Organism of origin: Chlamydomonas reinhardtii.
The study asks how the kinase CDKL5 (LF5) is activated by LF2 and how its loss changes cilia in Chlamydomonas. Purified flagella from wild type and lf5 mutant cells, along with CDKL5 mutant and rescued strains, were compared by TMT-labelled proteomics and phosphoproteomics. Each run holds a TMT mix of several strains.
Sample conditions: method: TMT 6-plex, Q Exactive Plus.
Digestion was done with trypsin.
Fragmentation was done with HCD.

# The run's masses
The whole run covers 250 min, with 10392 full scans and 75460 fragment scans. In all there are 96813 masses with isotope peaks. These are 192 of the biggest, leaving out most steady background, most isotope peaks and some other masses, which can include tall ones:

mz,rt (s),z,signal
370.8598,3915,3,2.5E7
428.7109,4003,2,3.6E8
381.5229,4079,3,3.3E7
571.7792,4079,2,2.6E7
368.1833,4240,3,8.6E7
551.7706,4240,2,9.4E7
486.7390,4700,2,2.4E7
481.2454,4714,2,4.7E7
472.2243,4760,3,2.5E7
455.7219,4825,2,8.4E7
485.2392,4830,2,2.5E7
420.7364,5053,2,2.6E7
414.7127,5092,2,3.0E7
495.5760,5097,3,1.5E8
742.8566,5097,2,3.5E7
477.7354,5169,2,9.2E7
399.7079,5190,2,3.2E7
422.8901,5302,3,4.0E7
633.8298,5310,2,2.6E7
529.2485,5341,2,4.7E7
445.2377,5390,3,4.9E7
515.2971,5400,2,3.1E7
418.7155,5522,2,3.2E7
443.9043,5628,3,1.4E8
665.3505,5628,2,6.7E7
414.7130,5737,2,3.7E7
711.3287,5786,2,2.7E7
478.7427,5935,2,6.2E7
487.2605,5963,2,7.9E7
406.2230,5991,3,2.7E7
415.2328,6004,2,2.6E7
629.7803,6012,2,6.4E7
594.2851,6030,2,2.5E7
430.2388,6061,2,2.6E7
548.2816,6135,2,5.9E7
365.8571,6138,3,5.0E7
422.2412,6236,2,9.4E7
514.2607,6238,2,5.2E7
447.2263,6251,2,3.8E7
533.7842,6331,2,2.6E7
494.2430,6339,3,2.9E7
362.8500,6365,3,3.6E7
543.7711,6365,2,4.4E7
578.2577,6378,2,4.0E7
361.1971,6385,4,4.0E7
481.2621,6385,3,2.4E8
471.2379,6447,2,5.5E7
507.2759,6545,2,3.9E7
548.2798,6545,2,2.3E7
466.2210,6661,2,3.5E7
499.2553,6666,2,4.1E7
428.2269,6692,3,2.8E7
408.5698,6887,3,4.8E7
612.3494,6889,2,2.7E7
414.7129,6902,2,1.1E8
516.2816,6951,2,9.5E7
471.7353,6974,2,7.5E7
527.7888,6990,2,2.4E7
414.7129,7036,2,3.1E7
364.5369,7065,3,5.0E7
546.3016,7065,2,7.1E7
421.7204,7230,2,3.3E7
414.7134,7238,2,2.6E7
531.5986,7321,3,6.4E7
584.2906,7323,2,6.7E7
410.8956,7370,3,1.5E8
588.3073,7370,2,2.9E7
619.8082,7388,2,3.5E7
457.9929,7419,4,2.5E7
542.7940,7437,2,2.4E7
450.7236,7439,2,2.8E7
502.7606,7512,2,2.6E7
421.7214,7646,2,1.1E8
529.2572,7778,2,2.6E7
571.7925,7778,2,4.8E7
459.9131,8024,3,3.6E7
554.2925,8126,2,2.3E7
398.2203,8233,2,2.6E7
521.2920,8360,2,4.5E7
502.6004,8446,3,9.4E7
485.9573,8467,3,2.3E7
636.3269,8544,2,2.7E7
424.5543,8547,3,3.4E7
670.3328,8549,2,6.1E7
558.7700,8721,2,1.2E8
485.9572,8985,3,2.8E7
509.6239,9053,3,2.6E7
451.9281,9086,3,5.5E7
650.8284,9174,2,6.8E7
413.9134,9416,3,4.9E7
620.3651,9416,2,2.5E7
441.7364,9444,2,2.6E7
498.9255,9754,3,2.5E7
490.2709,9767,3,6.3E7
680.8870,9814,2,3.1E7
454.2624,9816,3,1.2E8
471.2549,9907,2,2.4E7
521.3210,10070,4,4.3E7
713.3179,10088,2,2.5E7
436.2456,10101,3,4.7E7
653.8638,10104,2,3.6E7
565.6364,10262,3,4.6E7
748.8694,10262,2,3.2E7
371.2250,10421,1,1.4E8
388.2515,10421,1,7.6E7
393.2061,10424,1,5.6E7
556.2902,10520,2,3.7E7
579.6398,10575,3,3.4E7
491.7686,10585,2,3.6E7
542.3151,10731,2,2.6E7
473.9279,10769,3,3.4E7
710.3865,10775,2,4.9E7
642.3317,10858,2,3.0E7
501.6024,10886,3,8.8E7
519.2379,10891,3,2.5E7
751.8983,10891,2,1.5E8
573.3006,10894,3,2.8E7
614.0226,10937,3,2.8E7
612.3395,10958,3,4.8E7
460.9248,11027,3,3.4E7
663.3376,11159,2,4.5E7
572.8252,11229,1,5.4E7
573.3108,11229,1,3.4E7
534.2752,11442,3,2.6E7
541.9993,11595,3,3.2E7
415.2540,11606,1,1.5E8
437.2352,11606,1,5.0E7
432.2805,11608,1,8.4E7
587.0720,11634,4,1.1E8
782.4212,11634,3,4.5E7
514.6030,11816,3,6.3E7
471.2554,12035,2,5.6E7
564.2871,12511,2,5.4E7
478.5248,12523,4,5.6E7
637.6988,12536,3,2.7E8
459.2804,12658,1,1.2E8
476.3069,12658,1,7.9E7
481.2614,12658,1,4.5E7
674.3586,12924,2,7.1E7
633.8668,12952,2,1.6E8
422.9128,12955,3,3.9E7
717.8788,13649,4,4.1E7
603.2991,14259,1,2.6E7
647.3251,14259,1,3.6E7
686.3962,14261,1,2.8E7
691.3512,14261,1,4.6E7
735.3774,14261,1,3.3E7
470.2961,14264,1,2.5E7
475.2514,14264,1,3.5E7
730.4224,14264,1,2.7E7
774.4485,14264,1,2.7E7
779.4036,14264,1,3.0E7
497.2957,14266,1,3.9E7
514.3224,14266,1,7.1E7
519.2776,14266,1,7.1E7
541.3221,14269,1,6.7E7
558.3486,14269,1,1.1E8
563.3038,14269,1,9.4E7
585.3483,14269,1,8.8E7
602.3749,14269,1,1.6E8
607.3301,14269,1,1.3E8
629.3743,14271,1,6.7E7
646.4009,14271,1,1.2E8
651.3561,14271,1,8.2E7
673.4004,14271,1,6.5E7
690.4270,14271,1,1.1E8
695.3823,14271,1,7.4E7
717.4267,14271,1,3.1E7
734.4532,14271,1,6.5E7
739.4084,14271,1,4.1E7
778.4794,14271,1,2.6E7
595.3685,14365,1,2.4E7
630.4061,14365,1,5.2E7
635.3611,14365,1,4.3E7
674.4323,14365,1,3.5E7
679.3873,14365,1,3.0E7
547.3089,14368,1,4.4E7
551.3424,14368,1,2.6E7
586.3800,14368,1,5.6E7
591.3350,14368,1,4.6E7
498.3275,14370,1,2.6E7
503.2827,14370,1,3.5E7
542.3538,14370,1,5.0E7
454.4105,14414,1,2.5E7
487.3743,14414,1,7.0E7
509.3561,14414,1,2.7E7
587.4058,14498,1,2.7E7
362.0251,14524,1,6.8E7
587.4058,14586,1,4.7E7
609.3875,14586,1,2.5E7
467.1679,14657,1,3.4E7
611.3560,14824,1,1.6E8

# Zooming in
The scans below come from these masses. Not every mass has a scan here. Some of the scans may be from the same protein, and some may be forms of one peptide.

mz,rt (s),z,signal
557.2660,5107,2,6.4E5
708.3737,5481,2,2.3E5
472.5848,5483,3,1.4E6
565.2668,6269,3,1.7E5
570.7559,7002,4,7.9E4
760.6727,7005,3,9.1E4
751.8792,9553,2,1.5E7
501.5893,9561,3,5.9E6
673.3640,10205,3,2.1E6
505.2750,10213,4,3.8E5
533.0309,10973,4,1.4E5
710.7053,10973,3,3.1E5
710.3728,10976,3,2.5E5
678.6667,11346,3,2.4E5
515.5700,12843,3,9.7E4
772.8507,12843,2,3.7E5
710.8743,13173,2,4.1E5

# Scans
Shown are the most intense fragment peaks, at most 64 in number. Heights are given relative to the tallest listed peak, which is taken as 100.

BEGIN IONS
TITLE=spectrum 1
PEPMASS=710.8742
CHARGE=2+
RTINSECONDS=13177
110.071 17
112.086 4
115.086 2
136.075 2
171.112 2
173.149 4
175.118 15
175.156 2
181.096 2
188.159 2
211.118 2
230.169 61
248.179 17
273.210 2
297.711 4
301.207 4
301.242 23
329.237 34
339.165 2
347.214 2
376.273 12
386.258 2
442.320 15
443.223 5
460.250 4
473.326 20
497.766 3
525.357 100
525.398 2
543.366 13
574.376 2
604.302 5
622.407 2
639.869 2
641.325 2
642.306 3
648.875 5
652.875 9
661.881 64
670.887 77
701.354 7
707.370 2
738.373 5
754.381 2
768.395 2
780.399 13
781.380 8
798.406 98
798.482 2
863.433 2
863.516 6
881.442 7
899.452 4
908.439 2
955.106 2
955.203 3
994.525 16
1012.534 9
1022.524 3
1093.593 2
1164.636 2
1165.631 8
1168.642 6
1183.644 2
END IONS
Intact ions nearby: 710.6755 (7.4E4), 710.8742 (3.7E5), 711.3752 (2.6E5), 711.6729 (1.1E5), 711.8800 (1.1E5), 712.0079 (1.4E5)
Interpretation: (+229.16)-VLT(+79.97)PPGSPTSR (firm)
Peaks accounted for: [(112.086, "immonium R-NH3"), (175.118, "y1"), (230.169, "cleaved tag"), (301.242, "a1"), (329.237, "b1"), (339.165, "internal PPGS"), (442.320, "b2"), (443.223, "y4-NH3"), (460.250, "y4"), (497.766, "y10-H3PO4^2+"), (525.357, "b3-H3PO4"), (604.302, "y6"), (622.407, "b4-H3PO4"), (661.881, "p-H3PO4^2+"), (701.354, "y7"), (780.399, "y8-H2O"), (781.380, "y8-NH3"), (798.406, "y8"), (863.516, "b7-H3PO4"), (881.442, "y9-H3PO4"), (994.525, "y10-H3PO4")]

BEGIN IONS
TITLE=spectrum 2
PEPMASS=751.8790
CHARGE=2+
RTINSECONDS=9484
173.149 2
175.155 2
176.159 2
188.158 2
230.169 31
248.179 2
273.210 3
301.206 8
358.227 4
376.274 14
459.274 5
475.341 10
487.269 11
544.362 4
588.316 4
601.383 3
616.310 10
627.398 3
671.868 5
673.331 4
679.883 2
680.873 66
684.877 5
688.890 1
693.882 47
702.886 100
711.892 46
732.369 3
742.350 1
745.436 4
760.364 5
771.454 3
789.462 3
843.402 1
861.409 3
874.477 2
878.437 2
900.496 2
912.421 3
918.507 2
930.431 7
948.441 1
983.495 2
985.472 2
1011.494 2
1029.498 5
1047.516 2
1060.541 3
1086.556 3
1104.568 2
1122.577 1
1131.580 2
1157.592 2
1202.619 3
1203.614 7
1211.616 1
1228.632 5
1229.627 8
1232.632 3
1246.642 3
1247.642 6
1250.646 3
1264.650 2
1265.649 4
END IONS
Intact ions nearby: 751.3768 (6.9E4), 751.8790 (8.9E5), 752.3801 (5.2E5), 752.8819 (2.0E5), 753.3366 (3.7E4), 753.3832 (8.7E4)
Interpretation: (+229.16)-AGEEGSTS(+79.97)VK(+229.16) (firm)
Peaks accounted for: [(230.169, "cleaved tag"), (273.210, "a1"), (301.206, "b1"), (358.227, "b2"), (376.274, "y1"), (459.274, "a3"), (475.341, "y2"), (487.269, "b3"), (544.362, "y3-H3PO4"), (588.316, "a4"), (616.310, "b4"), (673.331, "b5"), (702.886, "p-H3PO4^2+"), (732.369, "a6"), (742.350, "b6-H2O"), (760.364, "b6"), (789.462, "y6-H3PO4"), (843.402, "b7-H2O"), (861.409, "b7"), (918.507, "y7-H3PO4"), (930.431, "b8-H3PO4"), (1029.498, "b9-H3PO4"), (1104.568, "y9-H3PO4")]

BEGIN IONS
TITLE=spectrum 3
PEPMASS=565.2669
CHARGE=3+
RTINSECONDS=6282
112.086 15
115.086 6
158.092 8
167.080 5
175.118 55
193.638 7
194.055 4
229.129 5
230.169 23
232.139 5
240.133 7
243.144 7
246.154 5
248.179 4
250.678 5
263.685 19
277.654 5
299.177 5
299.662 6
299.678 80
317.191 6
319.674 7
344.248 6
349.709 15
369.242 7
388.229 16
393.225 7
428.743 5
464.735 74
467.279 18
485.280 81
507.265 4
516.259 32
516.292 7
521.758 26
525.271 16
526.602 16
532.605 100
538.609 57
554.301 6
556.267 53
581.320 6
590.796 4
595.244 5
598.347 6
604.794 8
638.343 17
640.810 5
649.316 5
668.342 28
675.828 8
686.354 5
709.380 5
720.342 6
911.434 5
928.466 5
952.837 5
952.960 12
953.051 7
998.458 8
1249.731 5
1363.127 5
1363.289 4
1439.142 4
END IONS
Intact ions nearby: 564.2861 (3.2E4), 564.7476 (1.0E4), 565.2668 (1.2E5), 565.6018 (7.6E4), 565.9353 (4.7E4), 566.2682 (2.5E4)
Interpretation: (+229.16)-RPDGASDNS(+79.97)PAAAR (firm)
Peaks accounted for: [(112.086, "immonium R-NH3"), (158.092, "y1-NH3"), (175.118, "y1"), (193.638, "b1^2+"), (229.129, "y2-NH3"), (230.169, "cleaved tag"), (240.133, "internal PAA"), (243.144, "y5^2+"), (246.154, "y2"), (277.654, "y6-H3PO4^2+"), (299.678, "b3^2+"), (317.191, "y3"), (319.674, "b4-NH3^2+"), (388.229, "y4"), (464.735, "b7^2+"), (485.280, "y5"), (521.758, "b8^2+"), (532.605, "p-H3PO4^3+"), (554.301, "y6-H3PO4"), (556.267, "b9-H3PO4^2+"), (581.320, "b3-NH3"), (598.347, "b3"), (604.794, "b10-H3PO4^2+"), (638.343, "b4-NH3"), (668.342, "y7-H3PO4"), (675.828, "b12-H3PO4^2+"), (709.380, "b5-NH3"), (911.434, "b7-NH3"), (928.466, "b7"), (998.458, "y11-H3PO4")]

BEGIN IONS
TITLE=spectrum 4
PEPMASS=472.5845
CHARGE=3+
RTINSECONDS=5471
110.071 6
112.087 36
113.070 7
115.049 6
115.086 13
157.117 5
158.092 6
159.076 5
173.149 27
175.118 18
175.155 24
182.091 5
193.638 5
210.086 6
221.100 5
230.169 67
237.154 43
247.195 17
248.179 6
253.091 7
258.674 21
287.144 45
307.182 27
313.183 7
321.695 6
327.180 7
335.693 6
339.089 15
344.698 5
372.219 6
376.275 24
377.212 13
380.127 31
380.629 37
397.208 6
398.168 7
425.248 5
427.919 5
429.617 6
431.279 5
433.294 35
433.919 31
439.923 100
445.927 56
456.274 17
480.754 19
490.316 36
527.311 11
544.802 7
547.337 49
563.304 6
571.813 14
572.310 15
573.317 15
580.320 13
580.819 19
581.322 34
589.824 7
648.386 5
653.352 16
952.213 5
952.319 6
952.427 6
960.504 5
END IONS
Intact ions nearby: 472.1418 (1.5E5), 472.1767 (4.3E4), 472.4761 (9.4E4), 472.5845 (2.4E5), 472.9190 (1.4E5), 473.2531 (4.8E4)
Interpretation: (+229.16)-SRAS(+79.97)GTGGGK(+229.16) (firm)
Peaks accounted for: [(112.087, "immonium R-NH3"), (230.169, "cleaved tag"), (237.154, "b2^2+"), (307.182, "b4-H3PO4^2+"), (335.693, "b5-H3PO4^2+"), (376.275, "y1"), (433.294, "y2"), (439.923, "p-H3PO4^3+"), (456.274, "b2-NH3"), (490.316, "y3"), (527.311, "b3-NH3"), (547.337, "y4"), (648.386, "y5")]

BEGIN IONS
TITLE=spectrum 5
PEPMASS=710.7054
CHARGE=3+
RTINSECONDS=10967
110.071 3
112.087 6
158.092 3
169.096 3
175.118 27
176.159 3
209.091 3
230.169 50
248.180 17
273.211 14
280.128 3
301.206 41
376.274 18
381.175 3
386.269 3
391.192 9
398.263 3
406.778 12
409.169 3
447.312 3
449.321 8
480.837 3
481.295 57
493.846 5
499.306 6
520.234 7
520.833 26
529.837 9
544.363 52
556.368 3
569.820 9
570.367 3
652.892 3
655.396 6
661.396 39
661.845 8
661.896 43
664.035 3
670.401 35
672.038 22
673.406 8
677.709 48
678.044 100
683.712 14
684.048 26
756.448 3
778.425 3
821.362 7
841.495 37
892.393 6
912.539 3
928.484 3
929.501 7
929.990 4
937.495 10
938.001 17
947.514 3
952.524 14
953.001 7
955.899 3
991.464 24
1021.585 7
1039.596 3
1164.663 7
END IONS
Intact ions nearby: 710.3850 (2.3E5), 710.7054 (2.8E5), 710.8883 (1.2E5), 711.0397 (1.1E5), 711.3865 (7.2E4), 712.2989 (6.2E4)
Interpretation: (+229.16)-RK(+229.16)S(+79.97)LDVAATEESER selected as M+1 (firm)
Peaks accounted for: [(112.087, "immonium R-NH3"), (158.092, "y1-NH3"), (175.118, "y1"), (230.169, "cleaved tag"), (386.269, "b1"), (391.192, "y3"), (406.778, "b3-H3PO4^2+"), (520.234, "y4"), (520.833, "b5-H3PO4^2+"), (569.820, "b5^2+"), (570.367, "b6-H3PO4^2+"), (677.709, "p-H3PO4^3+"), (678.044, "p-H3PO4^3+ iso1"), (756.448, "b10-H3PO4^2+"), (821.362, "y7"), (892.393, "y8"), (991.464, "y9")]

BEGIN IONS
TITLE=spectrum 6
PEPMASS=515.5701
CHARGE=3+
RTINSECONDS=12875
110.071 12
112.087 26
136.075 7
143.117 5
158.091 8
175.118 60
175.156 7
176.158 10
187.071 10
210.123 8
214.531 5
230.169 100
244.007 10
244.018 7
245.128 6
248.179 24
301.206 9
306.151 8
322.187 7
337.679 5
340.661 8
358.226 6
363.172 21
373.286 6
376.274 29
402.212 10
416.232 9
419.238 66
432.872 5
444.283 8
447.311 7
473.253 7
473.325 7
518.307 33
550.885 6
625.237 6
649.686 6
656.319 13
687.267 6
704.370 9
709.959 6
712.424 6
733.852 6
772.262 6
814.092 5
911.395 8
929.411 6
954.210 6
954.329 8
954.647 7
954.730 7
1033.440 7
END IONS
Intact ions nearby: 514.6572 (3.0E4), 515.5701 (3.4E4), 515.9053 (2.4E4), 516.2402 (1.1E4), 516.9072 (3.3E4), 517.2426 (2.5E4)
Interpretation: (+229.16)-ADGS(+79.97)NSGEVPFR (fair); or (+229.16)-ADGSNS(+79.97)GEVPFR (speculative)
Same sequence; the site is what is uncertain.
Peaks accounted for (first sequence): [(112.087, "immonium R-NH3"), (158.091, "y1-NH3"), (175.118, "y1"), (210.123, "y3^2+"), (230.169, "cleaved tag"), (301.206, "b1"), (322.187, "y2"), (402.212, "y3-NH3"), (416.232, "b2"), (419.238, "y3"), (473.253, "b3"), (518.307, "y4"), (656.319, "b5-H3PO4"), (704.370, "y6"), (929.411, "b8-H3PO4")]

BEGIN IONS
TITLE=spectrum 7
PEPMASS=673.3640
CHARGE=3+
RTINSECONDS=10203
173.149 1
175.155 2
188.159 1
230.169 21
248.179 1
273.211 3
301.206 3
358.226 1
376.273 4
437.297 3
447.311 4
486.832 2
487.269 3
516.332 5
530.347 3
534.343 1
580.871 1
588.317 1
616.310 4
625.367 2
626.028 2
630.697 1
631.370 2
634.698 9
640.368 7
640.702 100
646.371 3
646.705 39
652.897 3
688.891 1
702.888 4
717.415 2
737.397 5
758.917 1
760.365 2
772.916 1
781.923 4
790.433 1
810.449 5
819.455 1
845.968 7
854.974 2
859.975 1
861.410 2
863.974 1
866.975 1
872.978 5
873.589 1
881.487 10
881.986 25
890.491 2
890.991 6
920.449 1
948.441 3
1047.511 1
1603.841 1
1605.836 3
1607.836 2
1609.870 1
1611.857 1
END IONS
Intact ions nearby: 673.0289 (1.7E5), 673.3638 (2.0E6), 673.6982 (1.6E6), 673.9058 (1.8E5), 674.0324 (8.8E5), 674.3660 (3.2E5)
Compared with scan 2, this peptide measures about 515.33 Da heavier. Shared peaks include scan 2's b1, b2, b3, b4, b6, b7 and y1.
Interpretation: (+229.16)-AGEEGSTSVK(+229.16)S(+79.97)AK(+229.16) (firm)
Peaks accounted for: [(230.169, "cleaved tag"), (273.211, "a1"), (301.206, "b1"), (358.226, "b2"), (376.273, "y1"), (437.297, "y4-H3PO4^2+"), (447.311, "y2"), (486.832, "y5-H3PO4^2+"), (487.269, "b3"), (516.332, "y3-H3PO4"), (530.347, "y6-H3PO4^2+"), (580.871, "y7-H3PO4^2+"), (588.317, "a4"), (616.310, "b4"), (640.702, "p-H3PO4^3+"), (652.897, "y9-H3PO4^2+"), (702.888, "b10^2+"), (717.415, "y10-H3PO4^2+"), (737.397, "b11-H3PO4^2+"), (760.365, "b6"), (772.916, "b12-H3PO4^2+"), (810.449, "y12-H3PO4^2+"), (861.410, "b7"), (873.589, "y4-H3PO4"), (920.449, "a8"), (948.441, "b8"), (1047.511, "b9")]

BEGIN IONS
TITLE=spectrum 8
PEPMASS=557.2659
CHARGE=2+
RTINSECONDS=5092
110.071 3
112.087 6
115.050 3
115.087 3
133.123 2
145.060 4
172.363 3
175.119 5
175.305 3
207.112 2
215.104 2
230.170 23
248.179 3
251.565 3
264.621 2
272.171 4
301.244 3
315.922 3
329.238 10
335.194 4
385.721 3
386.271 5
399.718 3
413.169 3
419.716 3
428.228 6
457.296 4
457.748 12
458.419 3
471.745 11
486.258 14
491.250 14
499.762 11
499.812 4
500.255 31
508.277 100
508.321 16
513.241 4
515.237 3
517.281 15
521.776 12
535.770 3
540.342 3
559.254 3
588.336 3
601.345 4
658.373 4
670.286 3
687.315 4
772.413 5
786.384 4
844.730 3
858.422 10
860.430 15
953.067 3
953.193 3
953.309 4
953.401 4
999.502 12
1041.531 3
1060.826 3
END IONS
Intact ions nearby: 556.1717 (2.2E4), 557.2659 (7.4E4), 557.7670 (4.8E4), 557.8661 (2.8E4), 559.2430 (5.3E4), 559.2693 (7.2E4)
Interpretation: (+229.16)-VQGSGNS(+79.97)R (firm)
Peaks accounted for: [(112.087, "immonium R-NH3"), (175.119, "y1"), (230.170, "cleaved tag"), (301.244, "a1"), (329.238, "b1"), (457.296, "b2"), (508.277, "p-H3PO4^2+"), (559.254, "y6-H3PO4"), (601.345, "b4"), (658.373, "b5"), (687.315, "y7-H3PO4"), (772.413, "b6")]

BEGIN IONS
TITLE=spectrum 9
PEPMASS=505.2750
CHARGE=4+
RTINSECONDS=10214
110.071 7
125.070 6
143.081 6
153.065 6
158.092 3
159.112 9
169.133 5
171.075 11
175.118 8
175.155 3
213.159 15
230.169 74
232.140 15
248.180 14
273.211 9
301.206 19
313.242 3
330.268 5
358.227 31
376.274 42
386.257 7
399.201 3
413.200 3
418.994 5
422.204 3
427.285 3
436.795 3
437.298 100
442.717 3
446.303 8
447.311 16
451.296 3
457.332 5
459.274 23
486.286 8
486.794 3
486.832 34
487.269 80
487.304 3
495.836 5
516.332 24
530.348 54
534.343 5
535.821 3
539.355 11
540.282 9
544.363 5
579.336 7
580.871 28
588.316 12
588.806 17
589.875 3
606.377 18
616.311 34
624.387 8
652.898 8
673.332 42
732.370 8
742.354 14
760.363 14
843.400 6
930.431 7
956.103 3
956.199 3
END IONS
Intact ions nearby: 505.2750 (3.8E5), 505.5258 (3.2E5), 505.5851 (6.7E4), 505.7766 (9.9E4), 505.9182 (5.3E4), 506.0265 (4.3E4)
The same neutral mass as scan 7, in a different charge state and at about the same time. Shared peaks include scan 7's b1, b2, b3, b4, b6, y1 and y2.
Interpretation: (+229.16)-AGEEGSTSVK(+229.16)S(+79.97)AK(+229.16) (good); or (+229.16)-AGEEGSTS(+79.97)VK(+229.16)SAK(+229.16) (speculative)
Same sequence; the site is what is uncertain.
Peaks accounted for (first sequence): [(230.169, "cleaved tag"), (273.211, "a1"), (301.206, "b1"), (358.227, "b2"), (376.274, "y1"), (437.298, "y4-H3PO4^2+"), (447.311, "y2"), (457.332, "internal VK(+229.16)"), (459.274, "a3"), (486.286, "y4^2+"), (486.832, "y5-H3PO4^2+"), (487.269, "b3"), (516.332, "y3-H3PO4"), (530.348, "y6-H3PO4^2+"), (535.821, "y5^2+"), (544.363, "internal SVK(+229.16)"), (579.336, "y6^2+"), (580.871, "y7-H3PO4^2+"), (588.316, "a4"), (616.311, "b4"), (624.387, "y8-H3PO4^2+"), (652.898, "y9-H3PO4^2+"), (673.332, "b5"), (732.370, "a6"), (742.354, "b6-H2O"), (760.363, "b6"), (843.400, "b7-H2O"), (930.431, "b8-H2O")]

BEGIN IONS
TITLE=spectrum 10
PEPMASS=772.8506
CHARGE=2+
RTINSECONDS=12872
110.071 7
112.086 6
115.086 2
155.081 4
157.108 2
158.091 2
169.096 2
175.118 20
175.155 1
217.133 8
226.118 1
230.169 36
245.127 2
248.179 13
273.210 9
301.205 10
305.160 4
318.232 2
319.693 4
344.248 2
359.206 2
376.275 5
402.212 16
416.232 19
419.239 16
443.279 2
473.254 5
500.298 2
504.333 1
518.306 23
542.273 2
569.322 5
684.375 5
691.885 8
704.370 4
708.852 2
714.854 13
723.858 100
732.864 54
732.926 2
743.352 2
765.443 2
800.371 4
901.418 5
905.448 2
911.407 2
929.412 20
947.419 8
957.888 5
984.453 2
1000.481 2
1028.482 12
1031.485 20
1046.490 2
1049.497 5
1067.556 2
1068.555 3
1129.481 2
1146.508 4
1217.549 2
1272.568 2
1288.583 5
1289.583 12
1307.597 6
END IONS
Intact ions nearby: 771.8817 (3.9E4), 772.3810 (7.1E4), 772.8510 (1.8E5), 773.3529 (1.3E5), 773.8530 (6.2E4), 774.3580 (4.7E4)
Interpretation: (+229.16)-ADGS(+79.97)NSGEVPFR (good); or (+229.16)-ADGSNS(+79.97)GEVPFR (speculative)
Same sequence; the site is what is uncertain.
Peaks accounted for (first sequence): [(112.086, "immonium R-NH3"), (157.108, "y1-H2O"), (158.091, "y1-NH3"), (175.118, "y1"), (217.133, "internal PF-CO"), (230.169, "cleaved tag"), (245.127, "internal PF"), (273.210, "a1"), (301.205, "b1"), (305.160, "y2-NH3"), (402.212, "y3-NH3"), (416.232, "b2"), (419.239, "y3"), (473.254, "b3"), (500.298, "y4-H2O"), (518.306, "y4"), (542.273, "b4-H3PO4"), (704.370, "y6"), (723.858, "p-H3PO4^2+"), (743.352, "b6-H3PO4"), (800.371, "b7-H3PO4"), (905.448, "y8"), (929.412, "b8-H3PO4"), (1028.482, "b9-H3PO4"), (1031.485, "y10-H3PO4"), (1146.508, "y11-H3PO4")]

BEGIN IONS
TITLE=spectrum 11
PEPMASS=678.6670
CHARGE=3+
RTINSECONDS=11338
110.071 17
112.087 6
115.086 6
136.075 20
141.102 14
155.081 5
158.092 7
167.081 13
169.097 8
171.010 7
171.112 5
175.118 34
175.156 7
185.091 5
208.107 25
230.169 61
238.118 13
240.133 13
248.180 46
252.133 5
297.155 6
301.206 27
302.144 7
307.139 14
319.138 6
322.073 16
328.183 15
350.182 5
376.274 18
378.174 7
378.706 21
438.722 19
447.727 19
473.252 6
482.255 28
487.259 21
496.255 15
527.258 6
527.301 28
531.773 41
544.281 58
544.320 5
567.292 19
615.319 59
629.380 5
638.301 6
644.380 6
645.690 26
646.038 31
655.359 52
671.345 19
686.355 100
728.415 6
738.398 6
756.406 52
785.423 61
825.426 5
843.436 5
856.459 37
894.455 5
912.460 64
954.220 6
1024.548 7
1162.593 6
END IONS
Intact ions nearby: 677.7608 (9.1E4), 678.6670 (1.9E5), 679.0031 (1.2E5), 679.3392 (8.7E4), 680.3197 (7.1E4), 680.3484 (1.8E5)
Interpretation: (+229.16)-APEQTSS(+79.97)PAAVAAGPAGSR (firm)
Peaks accounted for: [(112.087, "immonium R-NH3"), (141.102, "internal PA-CO"), (155.081, "internal GP"), (158.092, "y1-NH3"), (169.097, "internal PA"), (171.112, "internal AV"), (175.118, "y1"), (230.169, "cleaved tag"), (240.133, "internal PAA"), (297.155, "internal AAGP"), (301.206, "b1"), (302.144, "y3-NH3"), (487.259, "y5"), (527.258, "y6-NH3"), (527.301, "b3"), (544.281, "y6"), (615.319, "y7"), (655.359, "b4"), (686.355, "y8"), (728.415, "a5"), (738.398, "b5-H2O"), (756.406, "b5"), (785.423, "y9"), (825.426, "b6-H2O"), (843.436, "b6"), (856.459, "y10"), (912.460, "b7-H3PO4"), (1024.548, "y12")]

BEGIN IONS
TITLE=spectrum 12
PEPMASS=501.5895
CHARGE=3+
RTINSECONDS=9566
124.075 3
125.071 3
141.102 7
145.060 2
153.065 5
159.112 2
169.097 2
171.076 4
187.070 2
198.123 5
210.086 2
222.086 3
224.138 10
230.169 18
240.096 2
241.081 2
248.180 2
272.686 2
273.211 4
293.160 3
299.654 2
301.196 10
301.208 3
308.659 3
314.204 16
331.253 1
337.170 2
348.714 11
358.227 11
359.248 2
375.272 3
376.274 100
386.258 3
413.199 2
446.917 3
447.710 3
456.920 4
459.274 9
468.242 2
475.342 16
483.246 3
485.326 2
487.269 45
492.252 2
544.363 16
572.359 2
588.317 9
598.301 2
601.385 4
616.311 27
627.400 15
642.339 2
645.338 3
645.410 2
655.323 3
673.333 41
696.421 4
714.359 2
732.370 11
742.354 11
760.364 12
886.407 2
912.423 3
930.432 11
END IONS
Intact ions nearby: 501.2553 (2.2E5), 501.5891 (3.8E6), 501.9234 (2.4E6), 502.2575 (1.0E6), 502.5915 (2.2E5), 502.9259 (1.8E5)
Same neutral mass as scan 2, at another charge. Recurring here: scan 2's b1, b2, b3, b4, b5, b6, y1 and y2.
Interpretation: (+229.16)-AGEEGSTS(+79.97)VK(+229.16) (firm)
Peaks accounted for: [(145.060, "internal GS"), (187.070, "internal GE"), (230.169, "cleaved tag"), (272.686, "y3-H3PO4^2+"), (273.211, "a1"), (301.208, "b1"), (358.227, "b2"), (359.248, "y1-NH3"), (376.274, "y1"), (459.274, "a3"), (475.342, "y2"), (487.269, "b3"), (544.363, "y3-H3PO4"), (588.317, "a4"), (598.301, "b4-H2O"), (616.311, "b4"), (642.339, "y3"), (645.338, "a5"), (645.410, "y4-H3PO4"), (655.323, "b5-H2O"), (673.333, "b5"), (732.370, "a6"), (742.354, "b6-H2O"), (760.364, "b6"), (930.432, "b8-H3PO4")]

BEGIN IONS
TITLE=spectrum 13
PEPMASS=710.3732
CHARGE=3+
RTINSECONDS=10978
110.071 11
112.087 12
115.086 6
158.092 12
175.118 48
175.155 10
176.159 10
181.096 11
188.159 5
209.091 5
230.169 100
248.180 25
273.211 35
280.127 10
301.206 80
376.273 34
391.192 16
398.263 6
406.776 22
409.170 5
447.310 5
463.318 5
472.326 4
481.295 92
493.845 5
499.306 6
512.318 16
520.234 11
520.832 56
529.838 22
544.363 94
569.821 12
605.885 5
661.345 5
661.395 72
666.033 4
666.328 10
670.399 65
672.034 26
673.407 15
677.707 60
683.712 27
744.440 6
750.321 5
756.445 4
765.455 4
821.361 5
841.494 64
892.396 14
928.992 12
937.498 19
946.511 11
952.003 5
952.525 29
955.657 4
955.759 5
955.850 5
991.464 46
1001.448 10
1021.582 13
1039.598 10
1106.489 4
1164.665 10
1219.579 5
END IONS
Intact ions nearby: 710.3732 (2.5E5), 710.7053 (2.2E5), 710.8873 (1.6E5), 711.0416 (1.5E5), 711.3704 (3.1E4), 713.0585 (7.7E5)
Interpretation: (+229.16)-RK(+229.16)S(+79.97)LDVAATEESER (firm)
Peaks accounted for: [(112.087, "immonium R-NH3"), (158.092, "y1-NH3"), (175.118, "y1"), (230.169, "cleaved tag"), (391.192, "y3"), (406.776, "b3-H3PO4^2+"), (463.318, "b4-H3PO4^2+"), (520.234, "y4"), (520.832, "b5-H3PO4^2+"), (569.821, "b5^2+"), (605.885, "b7-H3PO4^2+"), (677.707, "p-H3PO4^3+"), (750.321, "y6"), (756.445, "b10-H3PO4^2+"), (821.361, "y7"), (892.396, "y8"), (991.464, "y9"), (1106.489, "y10"), (1219.579, "y11")]

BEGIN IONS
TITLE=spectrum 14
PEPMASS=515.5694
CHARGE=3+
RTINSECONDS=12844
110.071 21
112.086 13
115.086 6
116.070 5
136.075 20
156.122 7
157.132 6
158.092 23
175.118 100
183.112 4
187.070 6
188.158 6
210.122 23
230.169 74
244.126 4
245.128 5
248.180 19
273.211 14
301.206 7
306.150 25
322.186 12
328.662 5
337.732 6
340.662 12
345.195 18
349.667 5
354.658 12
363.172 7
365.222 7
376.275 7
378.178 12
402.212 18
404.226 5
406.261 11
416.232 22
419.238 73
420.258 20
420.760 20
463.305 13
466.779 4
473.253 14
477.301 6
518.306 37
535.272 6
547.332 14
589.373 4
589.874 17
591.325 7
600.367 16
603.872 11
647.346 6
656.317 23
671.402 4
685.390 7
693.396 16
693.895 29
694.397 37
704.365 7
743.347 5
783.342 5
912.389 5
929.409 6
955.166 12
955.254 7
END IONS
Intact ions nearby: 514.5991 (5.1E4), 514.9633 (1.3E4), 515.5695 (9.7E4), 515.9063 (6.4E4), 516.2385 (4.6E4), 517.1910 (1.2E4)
Same neutral mass as scan 10, in a different charge state and at about the same time. Recurring here: that scan's b1, b2, b3, y1, y3, y4 and y6.
Interpretation: (+229.16)-ADGS(+79.97)NSGEVPFR (good); or (+229.16)-ADGSNS(+79.97)GEVPFR (speculative)
Same sequence; the site is what is uncertain.
Peaks accounted for (first sequence): [(112.086, "immonium R-NH3"), (158.092, "y1-NH3"), (175.118, "y1"), (210.122, "y3^2+"), (230.169, "cleaved tag"), (273.211, "a1"), (301.206, "b1"), (322.186, "y2"), (402.212, "y3-NH3"), (416.232, "b2"), (419.238, "y3"), (473.253, "b3"), (518.306, "y4"), (647.346, "y5"), (656.317, "b5-H3PO4"), (704.365, "y6"), (743.347, "b6-H3PO4"), (929.409, "b8-H3PO4")]

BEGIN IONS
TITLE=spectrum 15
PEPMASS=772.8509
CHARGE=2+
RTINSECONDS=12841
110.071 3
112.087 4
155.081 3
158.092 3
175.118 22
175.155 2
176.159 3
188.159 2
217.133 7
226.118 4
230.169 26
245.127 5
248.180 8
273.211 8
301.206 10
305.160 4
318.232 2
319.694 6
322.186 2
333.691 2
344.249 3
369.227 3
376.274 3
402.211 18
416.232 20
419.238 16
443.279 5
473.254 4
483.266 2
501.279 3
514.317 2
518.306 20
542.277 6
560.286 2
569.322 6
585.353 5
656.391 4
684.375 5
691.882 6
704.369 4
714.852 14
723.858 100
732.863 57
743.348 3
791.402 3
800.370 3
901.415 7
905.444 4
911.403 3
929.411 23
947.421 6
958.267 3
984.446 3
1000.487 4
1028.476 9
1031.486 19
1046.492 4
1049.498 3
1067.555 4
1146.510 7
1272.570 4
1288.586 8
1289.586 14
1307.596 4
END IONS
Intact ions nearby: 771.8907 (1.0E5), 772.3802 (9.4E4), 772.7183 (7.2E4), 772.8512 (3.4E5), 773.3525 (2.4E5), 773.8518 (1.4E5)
Same precursor as scan 10. Recurring here: that scan's b1, b2, b3, y1, y3, y4, y6 and y8.
Interpretation: (+229.16)-ADGS(+79.97)NSGEVPFR (firm)
Peaks accounted for: [(112.087, "immonium R-NH3"), (158.092, "y1-NH3"), (175.118, "y1"), (217.133, "internal PF-CO"), (230.169, "cleaved tag"), (245.127, "internal PF"), (273.211, "a1"), (301.206, "b1"), (305.160, "y2-NH3"), (322.186, "y2"), (402.211, "y3-NH3"), (416.232, "b2"), (419.238, "y3"), (473.254, "b3"), (501.279, "y4-NH3"), (518.306, "y4"), (542.277, "b4-H3PO4"), (704.369, "y6"), (723.858, "p-H3PO4^2+"), (743.348, "b6-H3PO4"), (791.402, "y7"), (800.370, "b7-H3PO4"), (905.444, "y8"), (929.411, "b8-H3PO4"), (1028.476, "b9-H3PO4"), (1031.486, "y10-H3PO4"), (1146.510, "y11-H3PO4")]

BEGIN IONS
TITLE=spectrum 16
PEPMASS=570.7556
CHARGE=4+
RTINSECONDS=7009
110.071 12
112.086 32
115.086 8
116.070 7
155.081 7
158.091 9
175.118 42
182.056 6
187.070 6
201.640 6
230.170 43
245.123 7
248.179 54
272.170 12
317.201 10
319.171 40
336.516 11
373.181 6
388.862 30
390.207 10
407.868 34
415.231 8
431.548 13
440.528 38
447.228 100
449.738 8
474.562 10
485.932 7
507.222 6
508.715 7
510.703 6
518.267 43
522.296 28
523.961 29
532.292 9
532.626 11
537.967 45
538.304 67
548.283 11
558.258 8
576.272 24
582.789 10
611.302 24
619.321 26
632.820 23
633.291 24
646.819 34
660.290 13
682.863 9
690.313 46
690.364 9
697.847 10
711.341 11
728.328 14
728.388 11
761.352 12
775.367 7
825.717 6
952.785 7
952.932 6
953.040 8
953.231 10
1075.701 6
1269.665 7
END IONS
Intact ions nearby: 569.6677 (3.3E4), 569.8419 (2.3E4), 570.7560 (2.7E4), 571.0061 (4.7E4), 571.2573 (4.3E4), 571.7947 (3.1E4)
Interpretation: (+229.16)-SPMRQS(+79.97)HEGAEAGGEGAGSR (good); or (+229.16)-S(+79.97)PMRQSHEGAEAGGEGAGSR (speculative)
Same sequence; the site is what is uncertain.
Peaks accounted for (first sequence): [(110.071, "immonium H"), (112.086, "immonium R-NH3"), (158.091, "y1-NH3"), (175.118, "y1"), (187.070, "internal EG"), (230.170, "cleaved tag"), (245.123, "y2-NH3"), (317.201, "b1"), (319.171, "y3"), (373.181, "y4-NH3"), (390.207, "y4"), (415.231, "b5^2+"), (440.528, "b9^3+"), (447.228, "y5"), (449.738, "b6-H3PO4^2+"), (507.222, "b11^3+"), (518.267, "b7-H3PO4^2+"), (558.258, "y6-H2O"), (576.272, "y6"), (582.789, "b8-H3PO4^2+"), (611.302, "b9-H3PO4^2+"), (633.291, "y7"), (646.819, "b10-H3PO4^2+"), (660.290, "b9^2+"), (690.313, "y8"), (711.341, "b11-H3PO4^2+"), (761.352, "y9"), (775.367, "b13-H3PO4^2+")]

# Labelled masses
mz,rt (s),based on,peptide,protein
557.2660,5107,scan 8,(+229.16)-VQGSGNS(+79.97)R,Uncharacterized protein (A0A2K3DR52)
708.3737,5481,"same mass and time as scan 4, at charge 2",(+229.16)-SRAS(+79.97)GTGGGK(+229.16),Uncharacterized protein (A0A2K3DR52)
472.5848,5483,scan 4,(+229.16)-SRAS(+79.97)GTGGGK(+229.16),Uncharacterized protein (A0A2K3DR52)
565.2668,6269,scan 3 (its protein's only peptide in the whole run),(+229.16)-RPDGASDNS(+79.97)PAAAR,Probable ubiquitin carboxyl-terminal hydrolase MINDY-4 (A0A2K3DQ08) (rests on one peptide)
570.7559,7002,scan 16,(+229.16)-SPMRQS(+79.97)HEGAEAGGEGAGSR (site uncertain),Protein kinase domain-containing protein (A8IX78)
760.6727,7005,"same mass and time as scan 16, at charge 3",(+229.16)-SPMRQS(+79.97)HEGAEAGGEGAGSR (site uncertain),Protein kinase domain-containing protein (A8IX78)
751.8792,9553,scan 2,(+229.16)-AGEEGSTS(+79.97)VK(+229.16),Uncharacterized protein (A0A2K3DB52)
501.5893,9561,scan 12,(+229.16)-AGEEGSTS(+79.97)VK(+229.16),Uncharacterized protein (A0A2K3DB52)
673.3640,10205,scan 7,(+229.16)-AGEEGSTSVK(+229.16)S(+79.97)AK(+229.16),Uncharacterized protein (A0A2K3DB52)
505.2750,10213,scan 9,(+229.16)-AGEEGSTSVK(+229.16)S(+79.97)AK(+229.16) (site uncertain),Uncharacterized protein (A0A2K3DB52)
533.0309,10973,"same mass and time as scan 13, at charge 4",(+229.16)-RK(+229.16)S(+79.97)LDVAATEESER,Protein kinase domain-containing protein (A8IX78)
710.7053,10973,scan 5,(+229.16)-RK(+229.16)S(+79.97)LDVAATEESER selected as M+1,Protein kinase domain-containing protein (A8IX78)
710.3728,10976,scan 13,(+229.16)-RK(+229.16)S(+79.97)LDVAATEESER,Protein kinase domain-containing protein (A8IX78)
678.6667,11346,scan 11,(+229.16)-APEQTSS(+79.97)PAAVAAGPAGSR,Uncharacterized protein (A0A2K3DR52)
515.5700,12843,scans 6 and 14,(+229.16)-ADGS(+79.97)NSGEVPFR (site uncertain),Protein kinase domain-containing protein (A8IX78)
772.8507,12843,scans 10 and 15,(+229.16)-ADGS(+79.97)NSGEVPFR,Protein kinase domain-containing protein (A8IX78)
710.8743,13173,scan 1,(+229.16)-VLT(+79.97)PPGSPTSR,Uncharacterized protein (A0A2K3DR52)

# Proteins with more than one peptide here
- Scans 1, 4, 8 and 11: 4 peptides of Uncharacterized protein (CHLRE_06g302250v5, A0A2K3DR52). These scans cover residues 155-173, 218-227, 300-307 and 410-420 of its 992 residues.
- Scans 2, 7, 9 and 12: 2 peptides of Uncharacterized protein (CHLRE_10g450450v5, A0A2K3DB52). These scans cover residues 200-212 of its 524 residues.
- Scans 5, 6, 10, 13, 14, 15 and 16: 3 peptides of Protein kinase domain-containing protein (CHLRE_03g206650v5, A8IX78). These scans cover residues 23-36, 489-508 and 557-568 of its 629 residues.